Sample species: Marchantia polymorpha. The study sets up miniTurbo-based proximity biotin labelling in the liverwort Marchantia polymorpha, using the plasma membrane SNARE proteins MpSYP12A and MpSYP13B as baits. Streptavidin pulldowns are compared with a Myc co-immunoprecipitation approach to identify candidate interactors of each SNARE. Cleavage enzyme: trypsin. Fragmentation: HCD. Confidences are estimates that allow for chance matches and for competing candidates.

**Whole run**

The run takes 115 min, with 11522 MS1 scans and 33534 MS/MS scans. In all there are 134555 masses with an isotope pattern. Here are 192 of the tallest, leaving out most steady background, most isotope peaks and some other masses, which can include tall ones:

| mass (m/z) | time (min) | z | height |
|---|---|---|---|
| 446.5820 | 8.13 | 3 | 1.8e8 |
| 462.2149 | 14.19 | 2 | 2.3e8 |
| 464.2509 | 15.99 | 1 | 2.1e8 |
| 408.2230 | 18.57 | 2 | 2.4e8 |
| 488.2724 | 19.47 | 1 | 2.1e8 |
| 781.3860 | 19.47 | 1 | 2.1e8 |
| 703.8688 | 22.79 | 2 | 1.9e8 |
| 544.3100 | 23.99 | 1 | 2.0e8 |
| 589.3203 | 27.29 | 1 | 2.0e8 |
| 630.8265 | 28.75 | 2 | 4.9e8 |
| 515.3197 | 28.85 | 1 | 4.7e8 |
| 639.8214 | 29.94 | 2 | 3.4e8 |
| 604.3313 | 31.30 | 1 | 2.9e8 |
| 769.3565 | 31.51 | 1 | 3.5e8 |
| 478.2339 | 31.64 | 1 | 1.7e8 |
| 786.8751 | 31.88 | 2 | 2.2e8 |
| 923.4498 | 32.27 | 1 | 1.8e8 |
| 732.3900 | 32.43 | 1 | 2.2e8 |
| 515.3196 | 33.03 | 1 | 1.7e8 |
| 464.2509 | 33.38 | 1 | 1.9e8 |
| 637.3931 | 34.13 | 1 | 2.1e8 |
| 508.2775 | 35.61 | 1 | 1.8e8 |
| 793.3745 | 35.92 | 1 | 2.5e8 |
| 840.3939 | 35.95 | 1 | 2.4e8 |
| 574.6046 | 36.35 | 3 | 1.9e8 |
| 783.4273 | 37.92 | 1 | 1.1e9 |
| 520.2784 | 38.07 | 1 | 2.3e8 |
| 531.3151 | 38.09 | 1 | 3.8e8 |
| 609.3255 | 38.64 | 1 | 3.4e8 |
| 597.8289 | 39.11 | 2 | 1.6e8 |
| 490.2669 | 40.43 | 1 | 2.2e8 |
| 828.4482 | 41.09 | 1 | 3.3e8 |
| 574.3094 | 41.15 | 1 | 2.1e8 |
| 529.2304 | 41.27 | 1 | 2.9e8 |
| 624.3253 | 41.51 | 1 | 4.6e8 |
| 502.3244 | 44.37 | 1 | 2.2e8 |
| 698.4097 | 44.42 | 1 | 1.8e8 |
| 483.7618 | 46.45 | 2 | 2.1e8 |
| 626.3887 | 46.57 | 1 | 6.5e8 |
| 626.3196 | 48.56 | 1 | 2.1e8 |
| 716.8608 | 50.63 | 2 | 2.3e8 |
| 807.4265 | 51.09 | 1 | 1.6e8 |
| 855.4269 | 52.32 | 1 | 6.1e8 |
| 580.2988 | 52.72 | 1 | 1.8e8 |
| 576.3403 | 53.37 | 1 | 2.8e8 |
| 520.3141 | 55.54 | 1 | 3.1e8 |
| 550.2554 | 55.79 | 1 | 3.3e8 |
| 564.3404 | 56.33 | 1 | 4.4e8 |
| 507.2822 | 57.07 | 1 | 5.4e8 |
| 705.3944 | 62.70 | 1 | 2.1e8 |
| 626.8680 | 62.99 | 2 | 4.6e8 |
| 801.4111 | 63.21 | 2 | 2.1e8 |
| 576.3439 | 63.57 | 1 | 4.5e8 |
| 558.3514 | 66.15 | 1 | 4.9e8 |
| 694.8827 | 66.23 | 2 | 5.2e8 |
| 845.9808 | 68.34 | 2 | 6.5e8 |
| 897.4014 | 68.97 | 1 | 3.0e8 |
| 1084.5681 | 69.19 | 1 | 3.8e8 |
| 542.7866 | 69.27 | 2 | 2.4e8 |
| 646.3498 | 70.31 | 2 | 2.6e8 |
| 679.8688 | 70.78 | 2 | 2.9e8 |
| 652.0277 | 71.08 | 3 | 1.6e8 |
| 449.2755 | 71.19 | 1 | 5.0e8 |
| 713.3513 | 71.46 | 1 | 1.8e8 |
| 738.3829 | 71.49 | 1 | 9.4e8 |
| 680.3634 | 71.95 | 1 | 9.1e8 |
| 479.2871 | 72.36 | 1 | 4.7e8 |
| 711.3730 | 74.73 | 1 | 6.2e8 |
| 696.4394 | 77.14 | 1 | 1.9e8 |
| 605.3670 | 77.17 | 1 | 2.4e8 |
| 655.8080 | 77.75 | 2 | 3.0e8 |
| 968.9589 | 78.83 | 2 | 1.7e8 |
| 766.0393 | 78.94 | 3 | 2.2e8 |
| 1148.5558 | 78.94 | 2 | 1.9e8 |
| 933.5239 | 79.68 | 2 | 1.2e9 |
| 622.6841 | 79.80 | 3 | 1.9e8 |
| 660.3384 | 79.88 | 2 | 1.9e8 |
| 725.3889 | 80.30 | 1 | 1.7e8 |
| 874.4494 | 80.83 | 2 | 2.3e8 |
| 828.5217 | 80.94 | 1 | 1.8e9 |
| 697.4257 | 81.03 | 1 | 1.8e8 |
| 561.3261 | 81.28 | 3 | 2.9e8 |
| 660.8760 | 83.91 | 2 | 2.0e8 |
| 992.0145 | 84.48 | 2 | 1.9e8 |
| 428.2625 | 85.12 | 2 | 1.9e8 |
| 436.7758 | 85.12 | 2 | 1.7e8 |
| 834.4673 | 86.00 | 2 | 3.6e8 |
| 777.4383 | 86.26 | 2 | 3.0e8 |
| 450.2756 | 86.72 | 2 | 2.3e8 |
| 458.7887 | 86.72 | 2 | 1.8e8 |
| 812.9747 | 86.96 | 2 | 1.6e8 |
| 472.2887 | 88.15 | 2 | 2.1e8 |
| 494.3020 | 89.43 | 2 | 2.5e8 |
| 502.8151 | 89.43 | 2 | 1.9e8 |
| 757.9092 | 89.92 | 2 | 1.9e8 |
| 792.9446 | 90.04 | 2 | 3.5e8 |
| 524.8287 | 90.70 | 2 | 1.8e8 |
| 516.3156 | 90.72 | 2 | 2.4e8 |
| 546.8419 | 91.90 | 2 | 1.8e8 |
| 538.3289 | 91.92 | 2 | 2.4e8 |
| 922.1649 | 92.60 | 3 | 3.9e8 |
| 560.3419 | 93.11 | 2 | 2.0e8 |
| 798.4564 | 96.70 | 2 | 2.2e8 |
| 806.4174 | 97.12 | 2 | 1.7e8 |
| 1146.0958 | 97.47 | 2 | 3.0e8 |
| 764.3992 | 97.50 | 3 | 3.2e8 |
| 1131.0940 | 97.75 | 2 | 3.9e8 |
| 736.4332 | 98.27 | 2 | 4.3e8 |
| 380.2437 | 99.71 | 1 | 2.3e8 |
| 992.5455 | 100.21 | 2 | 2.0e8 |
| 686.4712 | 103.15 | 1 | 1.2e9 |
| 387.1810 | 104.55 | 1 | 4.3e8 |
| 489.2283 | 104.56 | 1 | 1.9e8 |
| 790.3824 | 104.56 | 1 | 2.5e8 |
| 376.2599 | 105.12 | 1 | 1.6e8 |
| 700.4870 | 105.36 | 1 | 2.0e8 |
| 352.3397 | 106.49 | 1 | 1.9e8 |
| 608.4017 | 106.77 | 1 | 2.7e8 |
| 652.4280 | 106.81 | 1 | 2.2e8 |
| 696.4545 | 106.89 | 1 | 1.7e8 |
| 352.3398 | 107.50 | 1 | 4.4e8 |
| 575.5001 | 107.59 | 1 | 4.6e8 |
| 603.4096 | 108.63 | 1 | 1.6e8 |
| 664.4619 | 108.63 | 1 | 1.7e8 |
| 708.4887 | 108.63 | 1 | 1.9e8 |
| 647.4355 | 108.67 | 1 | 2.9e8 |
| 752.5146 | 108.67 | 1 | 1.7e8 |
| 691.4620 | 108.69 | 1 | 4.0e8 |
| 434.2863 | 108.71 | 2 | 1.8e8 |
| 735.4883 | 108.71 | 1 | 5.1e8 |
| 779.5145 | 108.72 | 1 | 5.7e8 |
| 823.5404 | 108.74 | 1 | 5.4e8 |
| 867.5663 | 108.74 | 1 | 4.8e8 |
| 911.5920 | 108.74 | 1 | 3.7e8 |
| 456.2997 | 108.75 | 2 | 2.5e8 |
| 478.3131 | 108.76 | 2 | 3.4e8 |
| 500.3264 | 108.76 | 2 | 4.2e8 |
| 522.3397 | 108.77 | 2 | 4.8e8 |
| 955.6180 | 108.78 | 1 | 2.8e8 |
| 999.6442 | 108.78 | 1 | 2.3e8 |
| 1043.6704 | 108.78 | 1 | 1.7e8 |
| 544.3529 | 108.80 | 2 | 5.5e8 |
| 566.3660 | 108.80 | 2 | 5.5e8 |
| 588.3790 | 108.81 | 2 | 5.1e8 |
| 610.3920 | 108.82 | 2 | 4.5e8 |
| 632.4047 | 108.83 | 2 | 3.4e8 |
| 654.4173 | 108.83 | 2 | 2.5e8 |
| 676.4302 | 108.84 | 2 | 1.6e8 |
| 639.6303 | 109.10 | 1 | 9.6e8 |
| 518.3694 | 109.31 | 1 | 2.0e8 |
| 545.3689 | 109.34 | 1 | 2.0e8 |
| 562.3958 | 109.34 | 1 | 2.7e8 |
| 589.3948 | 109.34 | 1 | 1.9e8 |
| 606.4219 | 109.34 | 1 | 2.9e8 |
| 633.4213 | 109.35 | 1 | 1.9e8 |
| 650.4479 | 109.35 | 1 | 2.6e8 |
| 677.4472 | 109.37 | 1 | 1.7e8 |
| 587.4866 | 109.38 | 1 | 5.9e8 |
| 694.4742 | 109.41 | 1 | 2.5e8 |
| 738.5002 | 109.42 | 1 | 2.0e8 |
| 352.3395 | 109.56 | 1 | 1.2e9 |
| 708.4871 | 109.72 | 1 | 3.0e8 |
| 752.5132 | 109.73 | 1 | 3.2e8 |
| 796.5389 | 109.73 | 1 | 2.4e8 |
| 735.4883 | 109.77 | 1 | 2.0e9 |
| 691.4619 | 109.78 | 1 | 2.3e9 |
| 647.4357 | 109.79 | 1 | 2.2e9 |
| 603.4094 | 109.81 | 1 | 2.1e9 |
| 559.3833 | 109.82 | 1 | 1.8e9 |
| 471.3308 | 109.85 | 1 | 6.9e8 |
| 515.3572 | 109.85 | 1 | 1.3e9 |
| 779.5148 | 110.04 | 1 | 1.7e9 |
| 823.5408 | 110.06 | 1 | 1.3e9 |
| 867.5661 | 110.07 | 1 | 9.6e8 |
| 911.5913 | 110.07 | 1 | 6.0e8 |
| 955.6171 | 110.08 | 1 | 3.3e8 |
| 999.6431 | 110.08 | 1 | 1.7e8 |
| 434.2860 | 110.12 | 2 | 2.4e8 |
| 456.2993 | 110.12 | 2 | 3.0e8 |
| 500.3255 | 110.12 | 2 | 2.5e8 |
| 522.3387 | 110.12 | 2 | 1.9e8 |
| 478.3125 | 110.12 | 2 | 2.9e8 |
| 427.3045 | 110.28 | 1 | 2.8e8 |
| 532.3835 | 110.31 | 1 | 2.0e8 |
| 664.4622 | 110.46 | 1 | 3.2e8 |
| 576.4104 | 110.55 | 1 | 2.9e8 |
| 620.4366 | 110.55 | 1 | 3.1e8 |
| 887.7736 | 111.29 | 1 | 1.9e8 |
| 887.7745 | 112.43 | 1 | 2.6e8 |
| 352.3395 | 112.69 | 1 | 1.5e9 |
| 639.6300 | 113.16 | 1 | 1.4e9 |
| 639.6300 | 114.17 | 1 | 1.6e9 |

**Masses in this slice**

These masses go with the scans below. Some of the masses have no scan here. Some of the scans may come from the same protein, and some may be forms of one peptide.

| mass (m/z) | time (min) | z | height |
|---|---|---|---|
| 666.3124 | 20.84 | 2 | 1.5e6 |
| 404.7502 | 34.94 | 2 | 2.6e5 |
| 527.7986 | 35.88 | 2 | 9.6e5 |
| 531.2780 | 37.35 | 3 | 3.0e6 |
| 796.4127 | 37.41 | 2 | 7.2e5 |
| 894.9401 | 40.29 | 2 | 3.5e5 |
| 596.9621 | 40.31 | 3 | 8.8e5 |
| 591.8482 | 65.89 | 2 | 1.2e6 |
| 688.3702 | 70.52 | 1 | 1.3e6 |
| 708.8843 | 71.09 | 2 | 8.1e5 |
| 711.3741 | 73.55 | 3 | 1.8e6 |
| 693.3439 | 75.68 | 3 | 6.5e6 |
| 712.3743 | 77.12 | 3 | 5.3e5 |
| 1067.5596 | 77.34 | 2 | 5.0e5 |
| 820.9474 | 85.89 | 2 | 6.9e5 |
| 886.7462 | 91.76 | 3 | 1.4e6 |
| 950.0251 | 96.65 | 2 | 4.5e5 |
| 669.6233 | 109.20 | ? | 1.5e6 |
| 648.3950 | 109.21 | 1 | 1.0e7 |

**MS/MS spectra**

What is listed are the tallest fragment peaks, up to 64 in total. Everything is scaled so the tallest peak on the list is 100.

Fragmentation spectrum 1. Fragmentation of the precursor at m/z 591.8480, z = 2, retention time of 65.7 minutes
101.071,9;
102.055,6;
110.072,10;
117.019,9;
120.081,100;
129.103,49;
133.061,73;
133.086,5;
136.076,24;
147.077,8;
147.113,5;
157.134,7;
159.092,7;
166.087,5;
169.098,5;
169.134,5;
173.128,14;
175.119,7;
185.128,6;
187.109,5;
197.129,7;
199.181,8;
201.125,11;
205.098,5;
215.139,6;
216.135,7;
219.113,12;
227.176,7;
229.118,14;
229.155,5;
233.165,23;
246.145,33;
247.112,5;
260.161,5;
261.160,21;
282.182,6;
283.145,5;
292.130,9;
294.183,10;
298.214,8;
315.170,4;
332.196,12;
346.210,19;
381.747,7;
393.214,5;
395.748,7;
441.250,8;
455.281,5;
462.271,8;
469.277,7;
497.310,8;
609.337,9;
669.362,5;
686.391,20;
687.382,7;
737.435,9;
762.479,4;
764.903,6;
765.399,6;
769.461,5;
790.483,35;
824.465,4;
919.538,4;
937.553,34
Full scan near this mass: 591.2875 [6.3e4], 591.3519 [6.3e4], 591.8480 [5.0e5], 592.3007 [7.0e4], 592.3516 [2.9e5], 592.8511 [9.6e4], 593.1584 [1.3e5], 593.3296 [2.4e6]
Top candidate: LSKPAPPVFIN - firm
Source protein: S1 motif domain-containing protein (MARPO_0023s0130, A0A2R6XCJ2)
Assigned peaks: 120.081: immonium F, 133.061: y1, 790.483: b8, 937.553: b9, 246.145: y2, 233.165: FI-CO internal, 261.160: FI internal, 686.391: y6, 346.210: b7^2, 229.118: y2-NH3, 173.128: a2, 201.125: b2, 294.183: PPV internal, 609.337: PAPPVF internal, 497.310: b5, 441.250: PPVF internal, 462.271: PAPPV internal, 395.748: b8^2, 197.129: PV internal, 469.277: b9^2, 216.135: SK internal, 393.214: y3, 669.362: y6-NH3, 169.134: PV-CO internal, 169.098: PA internal, 919.538: b9-H2O

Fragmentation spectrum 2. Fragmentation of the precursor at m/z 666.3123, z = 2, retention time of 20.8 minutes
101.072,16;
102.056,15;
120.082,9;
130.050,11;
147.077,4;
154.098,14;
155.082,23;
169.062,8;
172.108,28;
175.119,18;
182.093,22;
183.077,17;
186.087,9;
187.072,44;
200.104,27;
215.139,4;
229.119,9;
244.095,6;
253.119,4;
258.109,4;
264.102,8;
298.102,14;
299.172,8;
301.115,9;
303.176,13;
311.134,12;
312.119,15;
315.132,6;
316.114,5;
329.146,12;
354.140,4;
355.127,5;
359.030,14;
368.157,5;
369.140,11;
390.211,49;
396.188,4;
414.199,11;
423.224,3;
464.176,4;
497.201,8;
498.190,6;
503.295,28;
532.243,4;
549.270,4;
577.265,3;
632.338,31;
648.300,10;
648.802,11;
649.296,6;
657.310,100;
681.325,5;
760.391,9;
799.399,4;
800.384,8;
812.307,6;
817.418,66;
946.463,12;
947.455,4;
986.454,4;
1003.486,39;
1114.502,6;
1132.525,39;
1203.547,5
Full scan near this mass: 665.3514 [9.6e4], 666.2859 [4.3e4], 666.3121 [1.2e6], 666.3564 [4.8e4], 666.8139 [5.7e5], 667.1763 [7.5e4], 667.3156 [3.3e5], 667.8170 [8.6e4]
Top candidate: QAEGEGQELSQR - firm
Source protein: S1 motif domain-containing protein (MARPO_0023s0130, A0A2R6XCJ2)
Assigned peaks: 657.310: parent-H2O^2, 817.418: y7, 390.211: y3, 187.072: EG internal, 1132.525: y10, 1003.486: y9, 632.338: y5, 172.108: a2, 503.295: y4, 200.104: b2, 182.093: b2-H2O, 175.119: y1, 183.077: b2-NH3, 101.072: a1, 312.119: b3-NH3, 102.056: immonium E, 298.102: EGE-H2O internal, 303.176: y2, 311.134: b3-H2O, 329.146: b3, 946.463: y8, 369.140: b4-NH3, 186.087: GQ internal, 760.391: y6, 497.201: b5-H2O, 169.062: EG-H2O internal, 800.384: y7-NH3, 244.095: GEG internal, 812.307: b8-NH3, 498.190: b5-NH3, 315.132: EGQ internal, 316.114: EGE internal, 368.157: b4-H2O, 986.454: y9-NH3, 258.109: QE internal

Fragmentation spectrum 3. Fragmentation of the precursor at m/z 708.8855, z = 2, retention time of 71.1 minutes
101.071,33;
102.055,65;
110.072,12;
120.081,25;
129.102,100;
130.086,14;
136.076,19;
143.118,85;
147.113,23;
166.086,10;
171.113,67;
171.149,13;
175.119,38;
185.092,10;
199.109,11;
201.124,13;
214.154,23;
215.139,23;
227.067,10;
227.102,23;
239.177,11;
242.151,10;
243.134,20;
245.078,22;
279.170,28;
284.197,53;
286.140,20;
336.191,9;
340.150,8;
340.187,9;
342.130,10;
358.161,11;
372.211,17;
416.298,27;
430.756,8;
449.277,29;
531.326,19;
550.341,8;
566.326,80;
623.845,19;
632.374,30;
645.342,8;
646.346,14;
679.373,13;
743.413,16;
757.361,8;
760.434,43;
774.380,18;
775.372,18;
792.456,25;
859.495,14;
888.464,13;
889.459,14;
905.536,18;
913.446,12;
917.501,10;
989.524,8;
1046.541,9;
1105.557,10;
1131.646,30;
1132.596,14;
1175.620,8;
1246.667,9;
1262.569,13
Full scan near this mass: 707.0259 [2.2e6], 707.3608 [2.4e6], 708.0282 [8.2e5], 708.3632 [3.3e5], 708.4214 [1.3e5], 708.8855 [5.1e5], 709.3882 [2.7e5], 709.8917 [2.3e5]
Top candidate: AVDPELLEQFKK - good
Source protein: S1 motif domain-containing protein (MARPO_0023s0130, A0A2R6XCJ2)
Assigned peaks: 129.102: y1-H2O, 143.118: a2, 566.326: y9^2, 171.113: b2, 102.055: immonium E, 101.071: immonium Q, 1131.646: y9, 120.081: immonium F, 792.456: y6, 147.113: y1, 286.140: b3, 623.845: y10^2, 905.536: y7, 130.086: y1-NH3, 679.373: y5, 342.130: DPE internal, 1246.667: y10, 340.187: PEL internal, 550.341: y4

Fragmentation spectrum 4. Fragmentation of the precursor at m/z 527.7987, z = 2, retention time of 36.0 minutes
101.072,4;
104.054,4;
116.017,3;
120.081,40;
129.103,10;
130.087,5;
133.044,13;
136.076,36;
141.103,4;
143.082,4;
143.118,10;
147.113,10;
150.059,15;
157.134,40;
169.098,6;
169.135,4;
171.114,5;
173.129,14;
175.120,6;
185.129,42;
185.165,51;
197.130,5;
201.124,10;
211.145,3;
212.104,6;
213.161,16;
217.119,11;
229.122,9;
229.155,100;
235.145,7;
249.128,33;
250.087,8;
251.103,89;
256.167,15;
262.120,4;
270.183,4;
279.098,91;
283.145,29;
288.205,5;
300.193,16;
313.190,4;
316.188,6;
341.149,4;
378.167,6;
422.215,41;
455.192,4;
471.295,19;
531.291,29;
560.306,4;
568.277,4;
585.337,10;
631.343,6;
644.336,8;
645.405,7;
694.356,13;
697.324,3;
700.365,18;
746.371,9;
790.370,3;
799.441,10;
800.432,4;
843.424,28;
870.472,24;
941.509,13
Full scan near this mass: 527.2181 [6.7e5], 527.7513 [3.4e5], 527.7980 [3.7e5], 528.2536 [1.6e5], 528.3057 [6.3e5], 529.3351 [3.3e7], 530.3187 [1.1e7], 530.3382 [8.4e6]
Top candidate: IAAVDNPNIK - firm
Source protein: DNA 5'-3' helicase (AXG93_1617s1280, A0A176W7P2)
Assigned peaks: 185.129: b2, 157.134: a2, 870.472: y8, 471.295: y4, 700.365: y6, 256.167: b3, 941.509: y9, 585.337: y5, 129.103: y1-H2O, 147.113: y1, 799.441: y7, 130.087: y1-NH3

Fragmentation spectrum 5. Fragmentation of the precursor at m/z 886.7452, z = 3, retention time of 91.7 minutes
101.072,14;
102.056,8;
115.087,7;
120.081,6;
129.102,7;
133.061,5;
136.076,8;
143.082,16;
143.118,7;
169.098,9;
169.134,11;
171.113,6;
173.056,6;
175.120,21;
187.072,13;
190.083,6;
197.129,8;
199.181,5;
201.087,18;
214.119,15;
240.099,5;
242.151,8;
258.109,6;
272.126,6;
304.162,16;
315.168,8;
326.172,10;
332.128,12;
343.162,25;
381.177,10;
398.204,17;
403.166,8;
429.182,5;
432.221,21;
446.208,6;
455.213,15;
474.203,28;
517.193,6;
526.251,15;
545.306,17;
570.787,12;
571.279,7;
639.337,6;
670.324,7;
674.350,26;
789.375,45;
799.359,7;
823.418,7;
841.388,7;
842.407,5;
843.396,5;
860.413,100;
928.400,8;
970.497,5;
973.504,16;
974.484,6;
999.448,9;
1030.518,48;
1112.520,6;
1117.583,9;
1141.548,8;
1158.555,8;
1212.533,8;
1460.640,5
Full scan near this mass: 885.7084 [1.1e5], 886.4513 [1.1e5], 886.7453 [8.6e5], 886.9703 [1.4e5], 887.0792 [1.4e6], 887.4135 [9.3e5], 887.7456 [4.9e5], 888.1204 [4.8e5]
Top candidate: AAAEMPVEEALSDGEQGIADELQER - firm
Source protein: S1 motif domain-containing protein (MARPO_0023s0130, A0A2R6XCJ2)
Assigned peaks: 860.413: y7, 1030.518: y9, 789.375: y6, 474.203: b5, 674.350: y5, 343.162: b4, 432.221: y3, 175.120: y1, 201.087: AE internal, 545.306: y4, 143.082: b2, 973.504: y8, 304.162: y2, 455.213: PVEE internal, 214.119: b3, 526.251: PVEEA internal, 101.072: immonium Q, 187.072: GE internal, 570.787: y10-H2O^2, 332.128: AEM internal, 169.134: PV-CO internal, 326.172: PVE internal, 999.448: b10, 102.056: immonium E, 197.129: PV internal, 242.151: LQ internal, 1141.548: y10-NH3, 403.166: AAEM internal, 315.168: a4, 670.324: b7, 571.279: y10-NH3^2, 143.118: GI-CO internal, 115.087: a2, 272.126: AAE internal, 173.056: DG internal, 446.208: a5, 639.337: PVEEAL internal, 171.113: GI internal, 258.109: EQ internal, 429.182: AEMP internal, 240.099: EQ-H2O internal, 842.407: y7-H2O

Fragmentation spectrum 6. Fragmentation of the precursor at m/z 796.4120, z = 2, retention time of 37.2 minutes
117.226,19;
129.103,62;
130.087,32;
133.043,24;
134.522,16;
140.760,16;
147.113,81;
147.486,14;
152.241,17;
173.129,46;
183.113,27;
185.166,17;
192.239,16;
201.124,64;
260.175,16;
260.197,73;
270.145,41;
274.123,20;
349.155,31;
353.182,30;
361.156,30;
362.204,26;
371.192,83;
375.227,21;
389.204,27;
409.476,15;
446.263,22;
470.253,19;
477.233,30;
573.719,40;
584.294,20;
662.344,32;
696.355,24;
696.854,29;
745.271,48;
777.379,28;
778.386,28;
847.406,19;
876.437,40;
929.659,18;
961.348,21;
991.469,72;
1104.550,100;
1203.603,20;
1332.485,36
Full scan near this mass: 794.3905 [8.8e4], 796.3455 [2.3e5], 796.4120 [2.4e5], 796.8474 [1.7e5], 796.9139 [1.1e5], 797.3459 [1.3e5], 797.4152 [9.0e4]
Top candidate: VTSTVLDVDGKDQSK - firm
Source protein: S1 motif domain-containing protein (MARPO_0023s0130, A0A2R6XCJ2)
Assigned peaks: 1104.550: y10, 371.192: b4-H2O, 147.113: y1, 991.469: y9, 201.124: b2, 129.103: y1-H2O, 173.129: a2, 270.145: b3-H2O, 876.437: y8, 130.087: y1-NH3, 662.344: y6, 477.233: y4, 696.854: y13^2 isotope, 778.386: y7 isotope, 777.379: y7, 389.204: b4, 183.113: b2-H2O, 362.204: y3, 696.355: y13^2, 1203.603: y11, 470.253: b5-H2O

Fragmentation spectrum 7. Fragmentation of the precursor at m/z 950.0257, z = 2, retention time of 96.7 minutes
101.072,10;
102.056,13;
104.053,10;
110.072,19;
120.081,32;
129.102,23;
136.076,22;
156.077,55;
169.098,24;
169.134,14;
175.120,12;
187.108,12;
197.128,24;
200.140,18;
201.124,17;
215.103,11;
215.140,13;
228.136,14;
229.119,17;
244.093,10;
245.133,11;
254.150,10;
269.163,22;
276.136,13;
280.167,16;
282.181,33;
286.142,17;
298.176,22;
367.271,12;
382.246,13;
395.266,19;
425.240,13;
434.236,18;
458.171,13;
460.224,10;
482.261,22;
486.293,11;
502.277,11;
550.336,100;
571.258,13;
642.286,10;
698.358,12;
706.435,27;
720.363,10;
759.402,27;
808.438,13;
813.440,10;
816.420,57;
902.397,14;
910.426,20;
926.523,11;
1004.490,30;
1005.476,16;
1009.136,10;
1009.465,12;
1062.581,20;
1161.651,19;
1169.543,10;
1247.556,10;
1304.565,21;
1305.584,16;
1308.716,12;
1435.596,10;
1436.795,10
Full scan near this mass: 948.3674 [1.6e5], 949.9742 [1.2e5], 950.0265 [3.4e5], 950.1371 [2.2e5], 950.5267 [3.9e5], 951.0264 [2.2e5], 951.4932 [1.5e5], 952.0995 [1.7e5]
Top candidate: LTTFGAFVDLQGVPALIH - firm
Source protein: S1 motif domain-containing protein (MARPO_0023s0130, A0A2R6XCJ2)
Assigned peaks: 550.336: y5, 156.077: y1, 282.181: PAL internal, 120.081: immonium F, 706.435: y7, 197.128: b2-H2O, 269.163: y2, 298.176: b3-H2O, 1062.581: y10, 110.072: immonium H, 395.266: PALI internal, 1161.651: y11, 276.136: FGA internal, 382.246: y3, 215.140: b2, 1308.716: y12, 254.150: GVP internal, 720.363: b7-H2O, 1436.795: y14, 101.072: immonium Q

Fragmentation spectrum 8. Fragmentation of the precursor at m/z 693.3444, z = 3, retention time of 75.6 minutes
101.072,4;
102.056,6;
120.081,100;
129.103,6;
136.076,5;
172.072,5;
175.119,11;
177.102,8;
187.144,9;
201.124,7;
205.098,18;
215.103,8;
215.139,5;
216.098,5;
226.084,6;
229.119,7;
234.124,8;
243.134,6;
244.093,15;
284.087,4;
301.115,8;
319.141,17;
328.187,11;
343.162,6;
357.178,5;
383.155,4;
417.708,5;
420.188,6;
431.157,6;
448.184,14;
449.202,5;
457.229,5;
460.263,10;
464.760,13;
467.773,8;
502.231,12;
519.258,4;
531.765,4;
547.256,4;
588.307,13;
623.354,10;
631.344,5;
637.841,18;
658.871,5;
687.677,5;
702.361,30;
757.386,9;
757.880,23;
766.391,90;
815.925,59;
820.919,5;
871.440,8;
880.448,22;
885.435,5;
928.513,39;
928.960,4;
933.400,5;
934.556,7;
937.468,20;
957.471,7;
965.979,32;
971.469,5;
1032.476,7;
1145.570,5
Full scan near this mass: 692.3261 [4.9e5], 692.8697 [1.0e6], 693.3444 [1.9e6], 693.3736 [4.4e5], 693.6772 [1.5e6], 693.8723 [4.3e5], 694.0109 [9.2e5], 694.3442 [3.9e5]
Top candidate: FGNEVQEVLVETSADRER - firm
Source protein: S1 motif domain-containing protein (MARPO_0023s0130, A0A2R6XCJ2)
Assigned peaks: 120.081: immonium F, 766.391: y13^2, 815.925: y14^2, 965.979: y17^2, 702.361: y12^2, 757.880: y13-NH3^2, 880.448: y15^2, 937.468: y16^2, 205.098: b2, 637.841: y11^2, 319.141: b3, 244.093: NE internal, 448.184: b4, 588.307: y10^2, 175.119: y1, 460.263: y3, 757.386: y13-H2O^2, 177.102: a2, 301.115: GNE internal, 871.440: y15-H2O^2, 229.119: EV internal, 957.471: y17-NH3^2, 201.124: EV-CO internal, 420.188: a4, 102.056: immonium E, 226.084: NE-H2O internal, 343.162: NEV internal, 431.157: b4-NH3, 216.098: NE-CO internal, 172.072: GN internal, 357.178: EVQ internal, 417.708: y7^2, 531.765: y9^2, 101.072: immonium Q, 519.258: a5, 547.256: b5, 928.960: y16-NH3^2

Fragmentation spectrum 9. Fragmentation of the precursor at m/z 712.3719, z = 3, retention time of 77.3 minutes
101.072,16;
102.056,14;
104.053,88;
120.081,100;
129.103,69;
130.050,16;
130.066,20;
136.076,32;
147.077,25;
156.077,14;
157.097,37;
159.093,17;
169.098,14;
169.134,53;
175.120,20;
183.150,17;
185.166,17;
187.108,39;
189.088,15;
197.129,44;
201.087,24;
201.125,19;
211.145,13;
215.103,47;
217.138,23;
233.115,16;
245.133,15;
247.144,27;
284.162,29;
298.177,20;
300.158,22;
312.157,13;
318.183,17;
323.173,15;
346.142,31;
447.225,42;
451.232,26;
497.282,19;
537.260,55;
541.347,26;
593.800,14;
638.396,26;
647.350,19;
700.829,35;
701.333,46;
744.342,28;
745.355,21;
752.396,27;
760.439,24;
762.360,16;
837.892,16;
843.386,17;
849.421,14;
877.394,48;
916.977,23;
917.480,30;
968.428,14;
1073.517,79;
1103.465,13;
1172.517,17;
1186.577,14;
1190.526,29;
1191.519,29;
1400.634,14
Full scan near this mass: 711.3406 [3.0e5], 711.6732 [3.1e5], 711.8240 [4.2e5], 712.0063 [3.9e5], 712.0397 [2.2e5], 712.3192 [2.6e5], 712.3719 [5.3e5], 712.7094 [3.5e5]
Top candidate: TSLPPQQPVLPVDEESLER picked at isotope +1 - good
Source protein: S1 motif domain-containing protein (MARPO_0023s0130, A0A2R6XCJ2)
Assigned peaks: 1073.517: y9, 537.260: y9^2, 877.394: y7, 917.480: y16^2 isotope, 284.162: b3-H2O, 752.396: b7, 451.232: PPQQ internal, 916.977: y16^2, 175.120: y1, 298.177: SLP internal, 647.350: PPQQPV internal, 762.360: y6, 101.072: immonium Q, 323.173: PPQ internal, 189.088: b2, 593.800: y10^2, 102.056: immonium E, 312.157: PVD internal

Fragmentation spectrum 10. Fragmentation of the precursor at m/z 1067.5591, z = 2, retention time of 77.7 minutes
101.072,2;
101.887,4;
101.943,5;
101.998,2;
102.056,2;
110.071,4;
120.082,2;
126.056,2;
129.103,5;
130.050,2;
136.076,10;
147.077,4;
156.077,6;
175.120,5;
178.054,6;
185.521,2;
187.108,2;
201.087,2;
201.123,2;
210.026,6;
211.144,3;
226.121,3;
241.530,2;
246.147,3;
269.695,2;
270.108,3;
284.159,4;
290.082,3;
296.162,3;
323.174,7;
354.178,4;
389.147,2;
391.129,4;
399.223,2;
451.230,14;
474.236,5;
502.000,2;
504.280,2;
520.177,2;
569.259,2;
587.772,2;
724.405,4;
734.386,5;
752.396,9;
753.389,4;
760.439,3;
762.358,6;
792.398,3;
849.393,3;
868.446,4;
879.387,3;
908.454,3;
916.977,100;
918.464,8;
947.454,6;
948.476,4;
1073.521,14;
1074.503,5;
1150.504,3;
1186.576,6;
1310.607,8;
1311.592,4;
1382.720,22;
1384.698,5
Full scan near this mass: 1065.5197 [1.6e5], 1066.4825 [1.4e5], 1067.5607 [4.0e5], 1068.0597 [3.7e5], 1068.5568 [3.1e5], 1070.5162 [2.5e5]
Top candidate: TSLPPQQPVLPVDEESLER - good
Source protein: S1 motif domain-containing protein (MARPO_0023s0130, A0A2R6XCJ2)
Assigned peaks: 916.977: y16^2, 1382.720: y12, 451.230: PPQQ internal, 1073.521: y9, 752.396: b7, 323.174: PPQ internal, 762.358: y6, 1186.576: y10, 175.120: y1, 734.386: b7-H2O, 284.159: b3-H2O, 868.446: y15^2, 724.405: a7, 354.178: PQQ internal, 908.454: y16-NH3^2, 226.121: PQ internal, 211.144: LP internal, 504.280: y4, 101.072: immonium Q, 399.223: b4, 102.056: immonium E, 201.123: SL internal

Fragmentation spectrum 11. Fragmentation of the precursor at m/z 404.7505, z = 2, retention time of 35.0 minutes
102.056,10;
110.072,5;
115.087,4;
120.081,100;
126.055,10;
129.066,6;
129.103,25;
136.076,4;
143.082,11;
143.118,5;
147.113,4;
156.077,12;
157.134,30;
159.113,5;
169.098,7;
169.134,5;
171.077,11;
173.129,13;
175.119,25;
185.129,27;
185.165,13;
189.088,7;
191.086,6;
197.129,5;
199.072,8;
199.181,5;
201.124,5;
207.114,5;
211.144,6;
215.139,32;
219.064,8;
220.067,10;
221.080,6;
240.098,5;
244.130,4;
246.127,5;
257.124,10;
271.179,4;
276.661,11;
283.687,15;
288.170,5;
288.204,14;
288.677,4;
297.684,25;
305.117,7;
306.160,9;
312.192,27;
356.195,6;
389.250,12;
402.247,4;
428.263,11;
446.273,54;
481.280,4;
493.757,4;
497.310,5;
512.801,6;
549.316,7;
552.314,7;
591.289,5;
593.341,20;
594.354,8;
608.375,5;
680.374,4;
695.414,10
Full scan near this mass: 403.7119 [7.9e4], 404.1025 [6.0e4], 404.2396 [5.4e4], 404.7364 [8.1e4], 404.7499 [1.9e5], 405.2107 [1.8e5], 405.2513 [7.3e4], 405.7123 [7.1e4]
Relative to scan 1, this peptide measures about 374.19 Da lighter. The peaks in common include that scan's b2 and b5. Moved by the same mass: scan 1's y6 to 312.192 (y3 here).
Top candidate: LSKPAPPV - good
Source protein: S1 motif domain-containing protein (MARPO_0023s0130, A0A2R6XCJ2)
Assigned peaks: 215.139: y2, 312.192: y3, 297.684: b6^2, 173.129: a2, 695.414: y7, 594.354: b6, 608.375: y6, 201.124: b2, 197.129: y2-H2O, 497.310: b5, 288.677: b6-H2O^2

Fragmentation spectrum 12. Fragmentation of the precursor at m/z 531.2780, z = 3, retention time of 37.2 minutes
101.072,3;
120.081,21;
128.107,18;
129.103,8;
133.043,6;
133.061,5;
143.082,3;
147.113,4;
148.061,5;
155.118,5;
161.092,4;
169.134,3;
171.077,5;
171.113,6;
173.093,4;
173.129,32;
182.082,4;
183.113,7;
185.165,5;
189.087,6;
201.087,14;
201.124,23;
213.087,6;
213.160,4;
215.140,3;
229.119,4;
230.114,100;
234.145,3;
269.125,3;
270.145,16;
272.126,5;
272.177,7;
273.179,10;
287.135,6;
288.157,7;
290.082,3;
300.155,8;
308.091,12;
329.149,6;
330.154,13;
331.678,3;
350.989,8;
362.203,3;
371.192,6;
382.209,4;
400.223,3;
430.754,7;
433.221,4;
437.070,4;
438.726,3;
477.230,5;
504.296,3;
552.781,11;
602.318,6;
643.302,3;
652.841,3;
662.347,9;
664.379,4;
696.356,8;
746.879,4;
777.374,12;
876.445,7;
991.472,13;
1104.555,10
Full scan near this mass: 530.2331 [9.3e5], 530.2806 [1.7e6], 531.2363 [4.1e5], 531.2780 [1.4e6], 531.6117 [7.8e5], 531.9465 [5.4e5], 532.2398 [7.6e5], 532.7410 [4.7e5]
Same neutral mass as scan 6, at another charge and at about the same time. The peaks in common include scan 6's y3, y4, y6, y7, y8, y9, y10 and y13^2.
Top candidate: VTSTVLDVDGKDQSK - firm
Source protein: S1 motif domain-containing protein (MARPO_0023s0130, A0A2R6XCJ2)
Assigned peaks: 230.114: y4-H2O^2, 173.129: a2, 201.124: b2, 270.145: b3-H2O, 991.472: y9, 777.374: y7, 552.781: y10^2, 1104.555: y10, 662.347: y6, 129.103: y1-H2O, 696.356: y13^2, 876.445: y8, 183.113: b2-H2O, 288.157: b3, 189.087: TS internal, 371.192: b4-H2O, 602.318: y11^2, 272.126: VDG internal, 171.077: TS-H2O internal, 477.230: y4, 185.165: VL-CO internal, 213.160: VL internal, 147.113: y1, 161.092: TS-CO internal, 229.119: LD internal, 173.093: y3-NH3^2, 746.879: y14^2, 400.223: VDGK internal, 362.203: y3, 438.726: y8^2, 234.145: y2, 101.072: immonium Q, 331.678: y6^2, 652.841: y12^2

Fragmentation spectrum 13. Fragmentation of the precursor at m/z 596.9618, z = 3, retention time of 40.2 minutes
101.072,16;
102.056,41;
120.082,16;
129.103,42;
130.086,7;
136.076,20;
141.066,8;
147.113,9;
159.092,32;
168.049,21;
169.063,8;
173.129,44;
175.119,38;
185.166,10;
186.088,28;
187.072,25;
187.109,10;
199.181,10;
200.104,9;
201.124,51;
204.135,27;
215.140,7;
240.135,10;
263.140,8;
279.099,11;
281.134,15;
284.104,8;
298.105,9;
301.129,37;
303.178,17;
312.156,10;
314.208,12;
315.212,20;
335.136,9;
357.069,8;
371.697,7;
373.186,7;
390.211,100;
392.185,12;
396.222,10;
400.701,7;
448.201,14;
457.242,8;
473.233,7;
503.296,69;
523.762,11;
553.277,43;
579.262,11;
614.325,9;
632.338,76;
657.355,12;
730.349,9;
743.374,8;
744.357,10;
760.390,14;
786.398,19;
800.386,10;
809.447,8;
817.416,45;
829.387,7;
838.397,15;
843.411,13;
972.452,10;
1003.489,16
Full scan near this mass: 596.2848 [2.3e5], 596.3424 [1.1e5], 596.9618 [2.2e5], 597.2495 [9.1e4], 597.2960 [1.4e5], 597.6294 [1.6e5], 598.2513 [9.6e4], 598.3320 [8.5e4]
Against scan 2, this peptide measures about 457.25 Da heavier. Shared peaks include that scan's y1, y2, y3, y4, y5, y6, y7 and y9. Moved by the same mass: scan 2's b2 to 657.355 (b6 here), b3 to 786.398 (b7 here).
Top candidate: LSEKQAEGEGQELSQR - firm
Source protein: S1 motif domain-containing protein (MARPO_0023s0130, A0A2R6XCJ2)
Assigned peaks: 390.211: y3, 632.338: y5, 503.296: y4, 201.124: b2, 817.416: y7, 173.129: a2, 102.056: immonium E, 175.119: y1, 186.088: GQ internal, 187.072: EG internal, 786.398: b7, 303.178: y2, 1003.489: y9, 101.072: immonium Q, 838.397: y15^2, 760.390: y6, 843.411: b8, 657.355: b6, 312.156: b3-H2O, 800.386: y7-NH3, 972.452: b9, 730.349: y13^2, 614.325: y5-H2O, 200.104: QA internal, 743.374: y6-NH3, 457.242: EKQA internal, 371.697: y6-H2O^2, 400.701: y7-NH3^2, 829.387: y15-H2O^2, 473.233: SEKQ internal, 373.186: y3-NH3

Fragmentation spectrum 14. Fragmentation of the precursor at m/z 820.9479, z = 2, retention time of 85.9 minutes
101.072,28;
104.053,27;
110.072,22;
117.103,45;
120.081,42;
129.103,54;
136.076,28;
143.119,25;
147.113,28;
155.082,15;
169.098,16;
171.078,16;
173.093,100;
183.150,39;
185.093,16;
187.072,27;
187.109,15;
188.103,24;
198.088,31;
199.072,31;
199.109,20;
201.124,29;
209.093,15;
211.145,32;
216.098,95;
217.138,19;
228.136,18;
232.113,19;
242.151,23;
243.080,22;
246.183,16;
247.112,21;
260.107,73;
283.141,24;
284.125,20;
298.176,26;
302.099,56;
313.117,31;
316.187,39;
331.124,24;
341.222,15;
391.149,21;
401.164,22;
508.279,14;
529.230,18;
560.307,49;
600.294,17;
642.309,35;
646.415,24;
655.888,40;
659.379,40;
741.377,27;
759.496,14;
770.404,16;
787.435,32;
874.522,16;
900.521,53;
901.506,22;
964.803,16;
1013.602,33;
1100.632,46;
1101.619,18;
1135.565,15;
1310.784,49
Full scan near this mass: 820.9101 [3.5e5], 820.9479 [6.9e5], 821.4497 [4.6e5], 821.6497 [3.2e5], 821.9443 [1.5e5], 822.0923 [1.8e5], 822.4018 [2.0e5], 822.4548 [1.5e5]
Top candidate: NTDPLSLLQVGQEVK - firm
Source protein: S1 motif domain-containing protein (MARPO_0023s0130, A0A2R6XCJ2)
Assigned peaks: 216.098: b2, 129.103: y1-H2O, 900.521: y8, 1310.784: y12, 560.307: y5, 1100.632: y10, 659.379: y6, 655.888: y12^2, 1013.602: y9, 787.435: y7, 198.088: b2-H2O, 199.072: b2-NH3, 313.117: b3-H2O, 147.113: y1, 101.072: immonium Q, 741.377: b7, 298.176: PLS internal, 188.103: a2, 331.124: b3, 246.183: y2, 770.404: y7-NH3, 341.222: LQV internal

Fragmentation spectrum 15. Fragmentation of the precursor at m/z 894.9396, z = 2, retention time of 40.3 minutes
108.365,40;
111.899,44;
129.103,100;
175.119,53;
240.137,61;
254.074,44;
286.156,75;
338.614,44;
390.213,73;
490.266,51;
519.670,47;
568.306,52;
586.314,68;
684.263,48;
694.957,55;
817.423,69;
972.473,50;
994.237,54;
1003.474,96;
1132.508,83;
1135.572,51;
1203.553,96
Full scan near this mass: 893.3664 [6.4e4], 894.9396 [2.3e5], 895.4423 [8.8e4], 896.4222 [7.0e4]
The same neutral mass as scan 13, in a different charge state and at about the same time. Recurring here: that scan's b9, y1, y3, y7 and y9.
Top candidate: LSEKQAEGEGQELSQR - good
Source protein: S1 motif domain-containing protein (MARPO_0023s0130, A0A2R6XCJ2)
Assigned peaks: 1003.474: y9, 1203.553: y11, 1132.508: y10, 286.156: y2-NH3, 390.213: y3, 817.423: y7, 586.314: b5, 175.119: y1, 568.306: b5-H2O, 972.473: b9

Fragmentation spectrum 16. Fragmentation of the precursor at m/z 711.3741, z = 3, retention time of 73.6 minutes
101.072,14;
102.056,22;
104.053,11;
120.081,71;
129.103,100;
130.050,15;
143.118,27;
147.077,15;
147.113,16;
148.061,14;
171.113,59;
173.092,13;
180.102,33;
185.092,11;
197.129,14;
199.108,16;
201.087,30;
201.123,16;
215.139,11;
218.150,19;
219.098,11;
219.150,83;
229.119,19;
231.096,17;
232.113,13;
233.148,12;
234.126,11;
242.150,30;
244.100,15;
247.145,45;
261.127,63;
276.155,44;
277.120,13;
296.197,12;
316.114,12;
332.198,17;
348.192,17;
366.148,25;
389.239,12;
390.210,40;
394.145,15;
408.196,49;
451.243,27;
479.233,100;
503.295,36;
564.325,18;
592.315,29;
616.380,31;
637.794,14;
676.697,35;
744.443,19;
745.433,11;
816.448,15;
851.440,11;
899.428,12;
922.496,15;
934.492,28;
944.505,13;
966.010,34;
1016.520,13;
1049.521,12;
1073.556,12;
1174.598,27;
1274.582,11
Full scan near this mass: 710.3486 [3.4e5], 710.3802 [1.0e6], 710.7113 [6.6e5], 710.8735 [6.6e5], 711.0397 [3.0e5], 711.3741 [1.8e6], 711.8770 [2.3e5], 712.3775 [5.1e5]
Top candidate: AEALRDSSSVEELQIIGTGR picked at isotope +1 - good
Source protein: S1 motif domain-containing protein (MARPO_0023s0130, A0A2R6XCJ2)
Assigned peaks: 390.210: y4, 503.295: y5, 966.010: y18^2, 616.380: y6, 201.087: b2, 102.056: immonium E, 744.443: y7, 637.794: b12^2, 101.072: immonium Q, 173.092: a2, 1016.520: b10, 899.428: b9-H2O, 1274.582: b12

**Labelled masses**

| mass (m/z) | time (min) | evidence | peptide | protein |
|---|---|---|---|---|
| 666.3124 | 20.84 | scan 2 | QAEGEGQELSQR | S1 motif domain-containing protein (A0A2R6XCJ2) |
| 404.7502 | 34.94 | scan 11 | LSKPAPPV | S1 motif domain-containing protein (A0A2R6XCJ2) |
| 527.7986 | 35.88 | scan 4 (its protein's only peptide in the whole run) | IAAVDNPNIK | DNA 5'-3' helicase (A0A176W7P2) (rests on one peptide) |
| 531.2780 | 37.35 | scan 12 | VTSTVLDVDGKDQSK | S1 motif domain-containing protein (A0A2R6XCJ2) |
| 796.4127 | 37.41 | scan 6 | VTSTVLDVDGKDQSK | S1 motif domain-containing protein (A0A2R6XCJ2) |
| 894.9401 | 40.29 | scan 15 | LSEKQAEGEGQELSQR | S1 motif domain-containing protein (A0A2R6XCJ2) |
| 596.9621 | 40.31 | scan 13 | LSEKQAEGEGQELSQR | S1 motif domain-containing protein (A0A2R6XCJ2) |
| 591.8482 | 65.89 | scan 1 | LSKPAPPVFIN | S1 motif domain-containing protein (A0A2R6XCJ2) |
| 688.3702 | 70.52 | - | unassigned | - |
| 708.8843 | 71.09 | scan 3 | AVDPELLEQFKK | S1 motif domain-containing protein (A0A2R6XCJ2) |
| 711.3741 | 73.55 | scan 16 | AEALRDSSSVEELQIIGTGR picked at isotope +1 | S1 motif domain-containing protein (A0A2R6XCJ2) |
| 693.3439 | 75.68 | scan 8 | FGNEVQEVLVETSADRER | S1 motif domain-containing protein (A0A2R6XCJ2) |
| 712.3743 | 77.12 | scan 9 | TSLPPQQPVLPVDEESLER picked at isotope +1 | S1 motif domain-containing protein (A0A2R6XCJ2) |
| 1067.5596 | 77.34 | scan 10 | TSLPPQQPVLPVDEESLER | S1 motif domain-containing protein (A0A2R6XCJ2) |
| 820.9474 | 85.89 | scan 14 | NTDPLSLLQVGQEVK | S1 motif domain-containing protein (A0A2R6XCJ2) |
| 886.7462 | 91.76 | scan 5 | AAAEMPVEEALSDGEQGIADELQER | S1 motif domain-containing protein (A0A2R6XCJ2) |
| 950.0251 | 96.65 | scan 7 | LTTFGAFVDLQGVPALIH | S1 motif domain-containing protein (A0A2R6XCJ2) |
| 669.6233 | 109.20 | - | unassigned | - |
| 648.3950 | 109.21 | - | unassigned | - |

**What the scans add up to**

- Scans 1, 2, 3, 5, 6, 7, 8, 9, 10, 11, 12, 13, 14, 15 and 16: 12 peptides of S1 motif domain-containing protein (MARPO_0023s0130, A0A2R6XCJ2). These scans cover residues 526-544, 549-588, 603-613, 652-671, 757-768, 798-813, 834-851, 860-874 and 981-998 of its 1011 residues.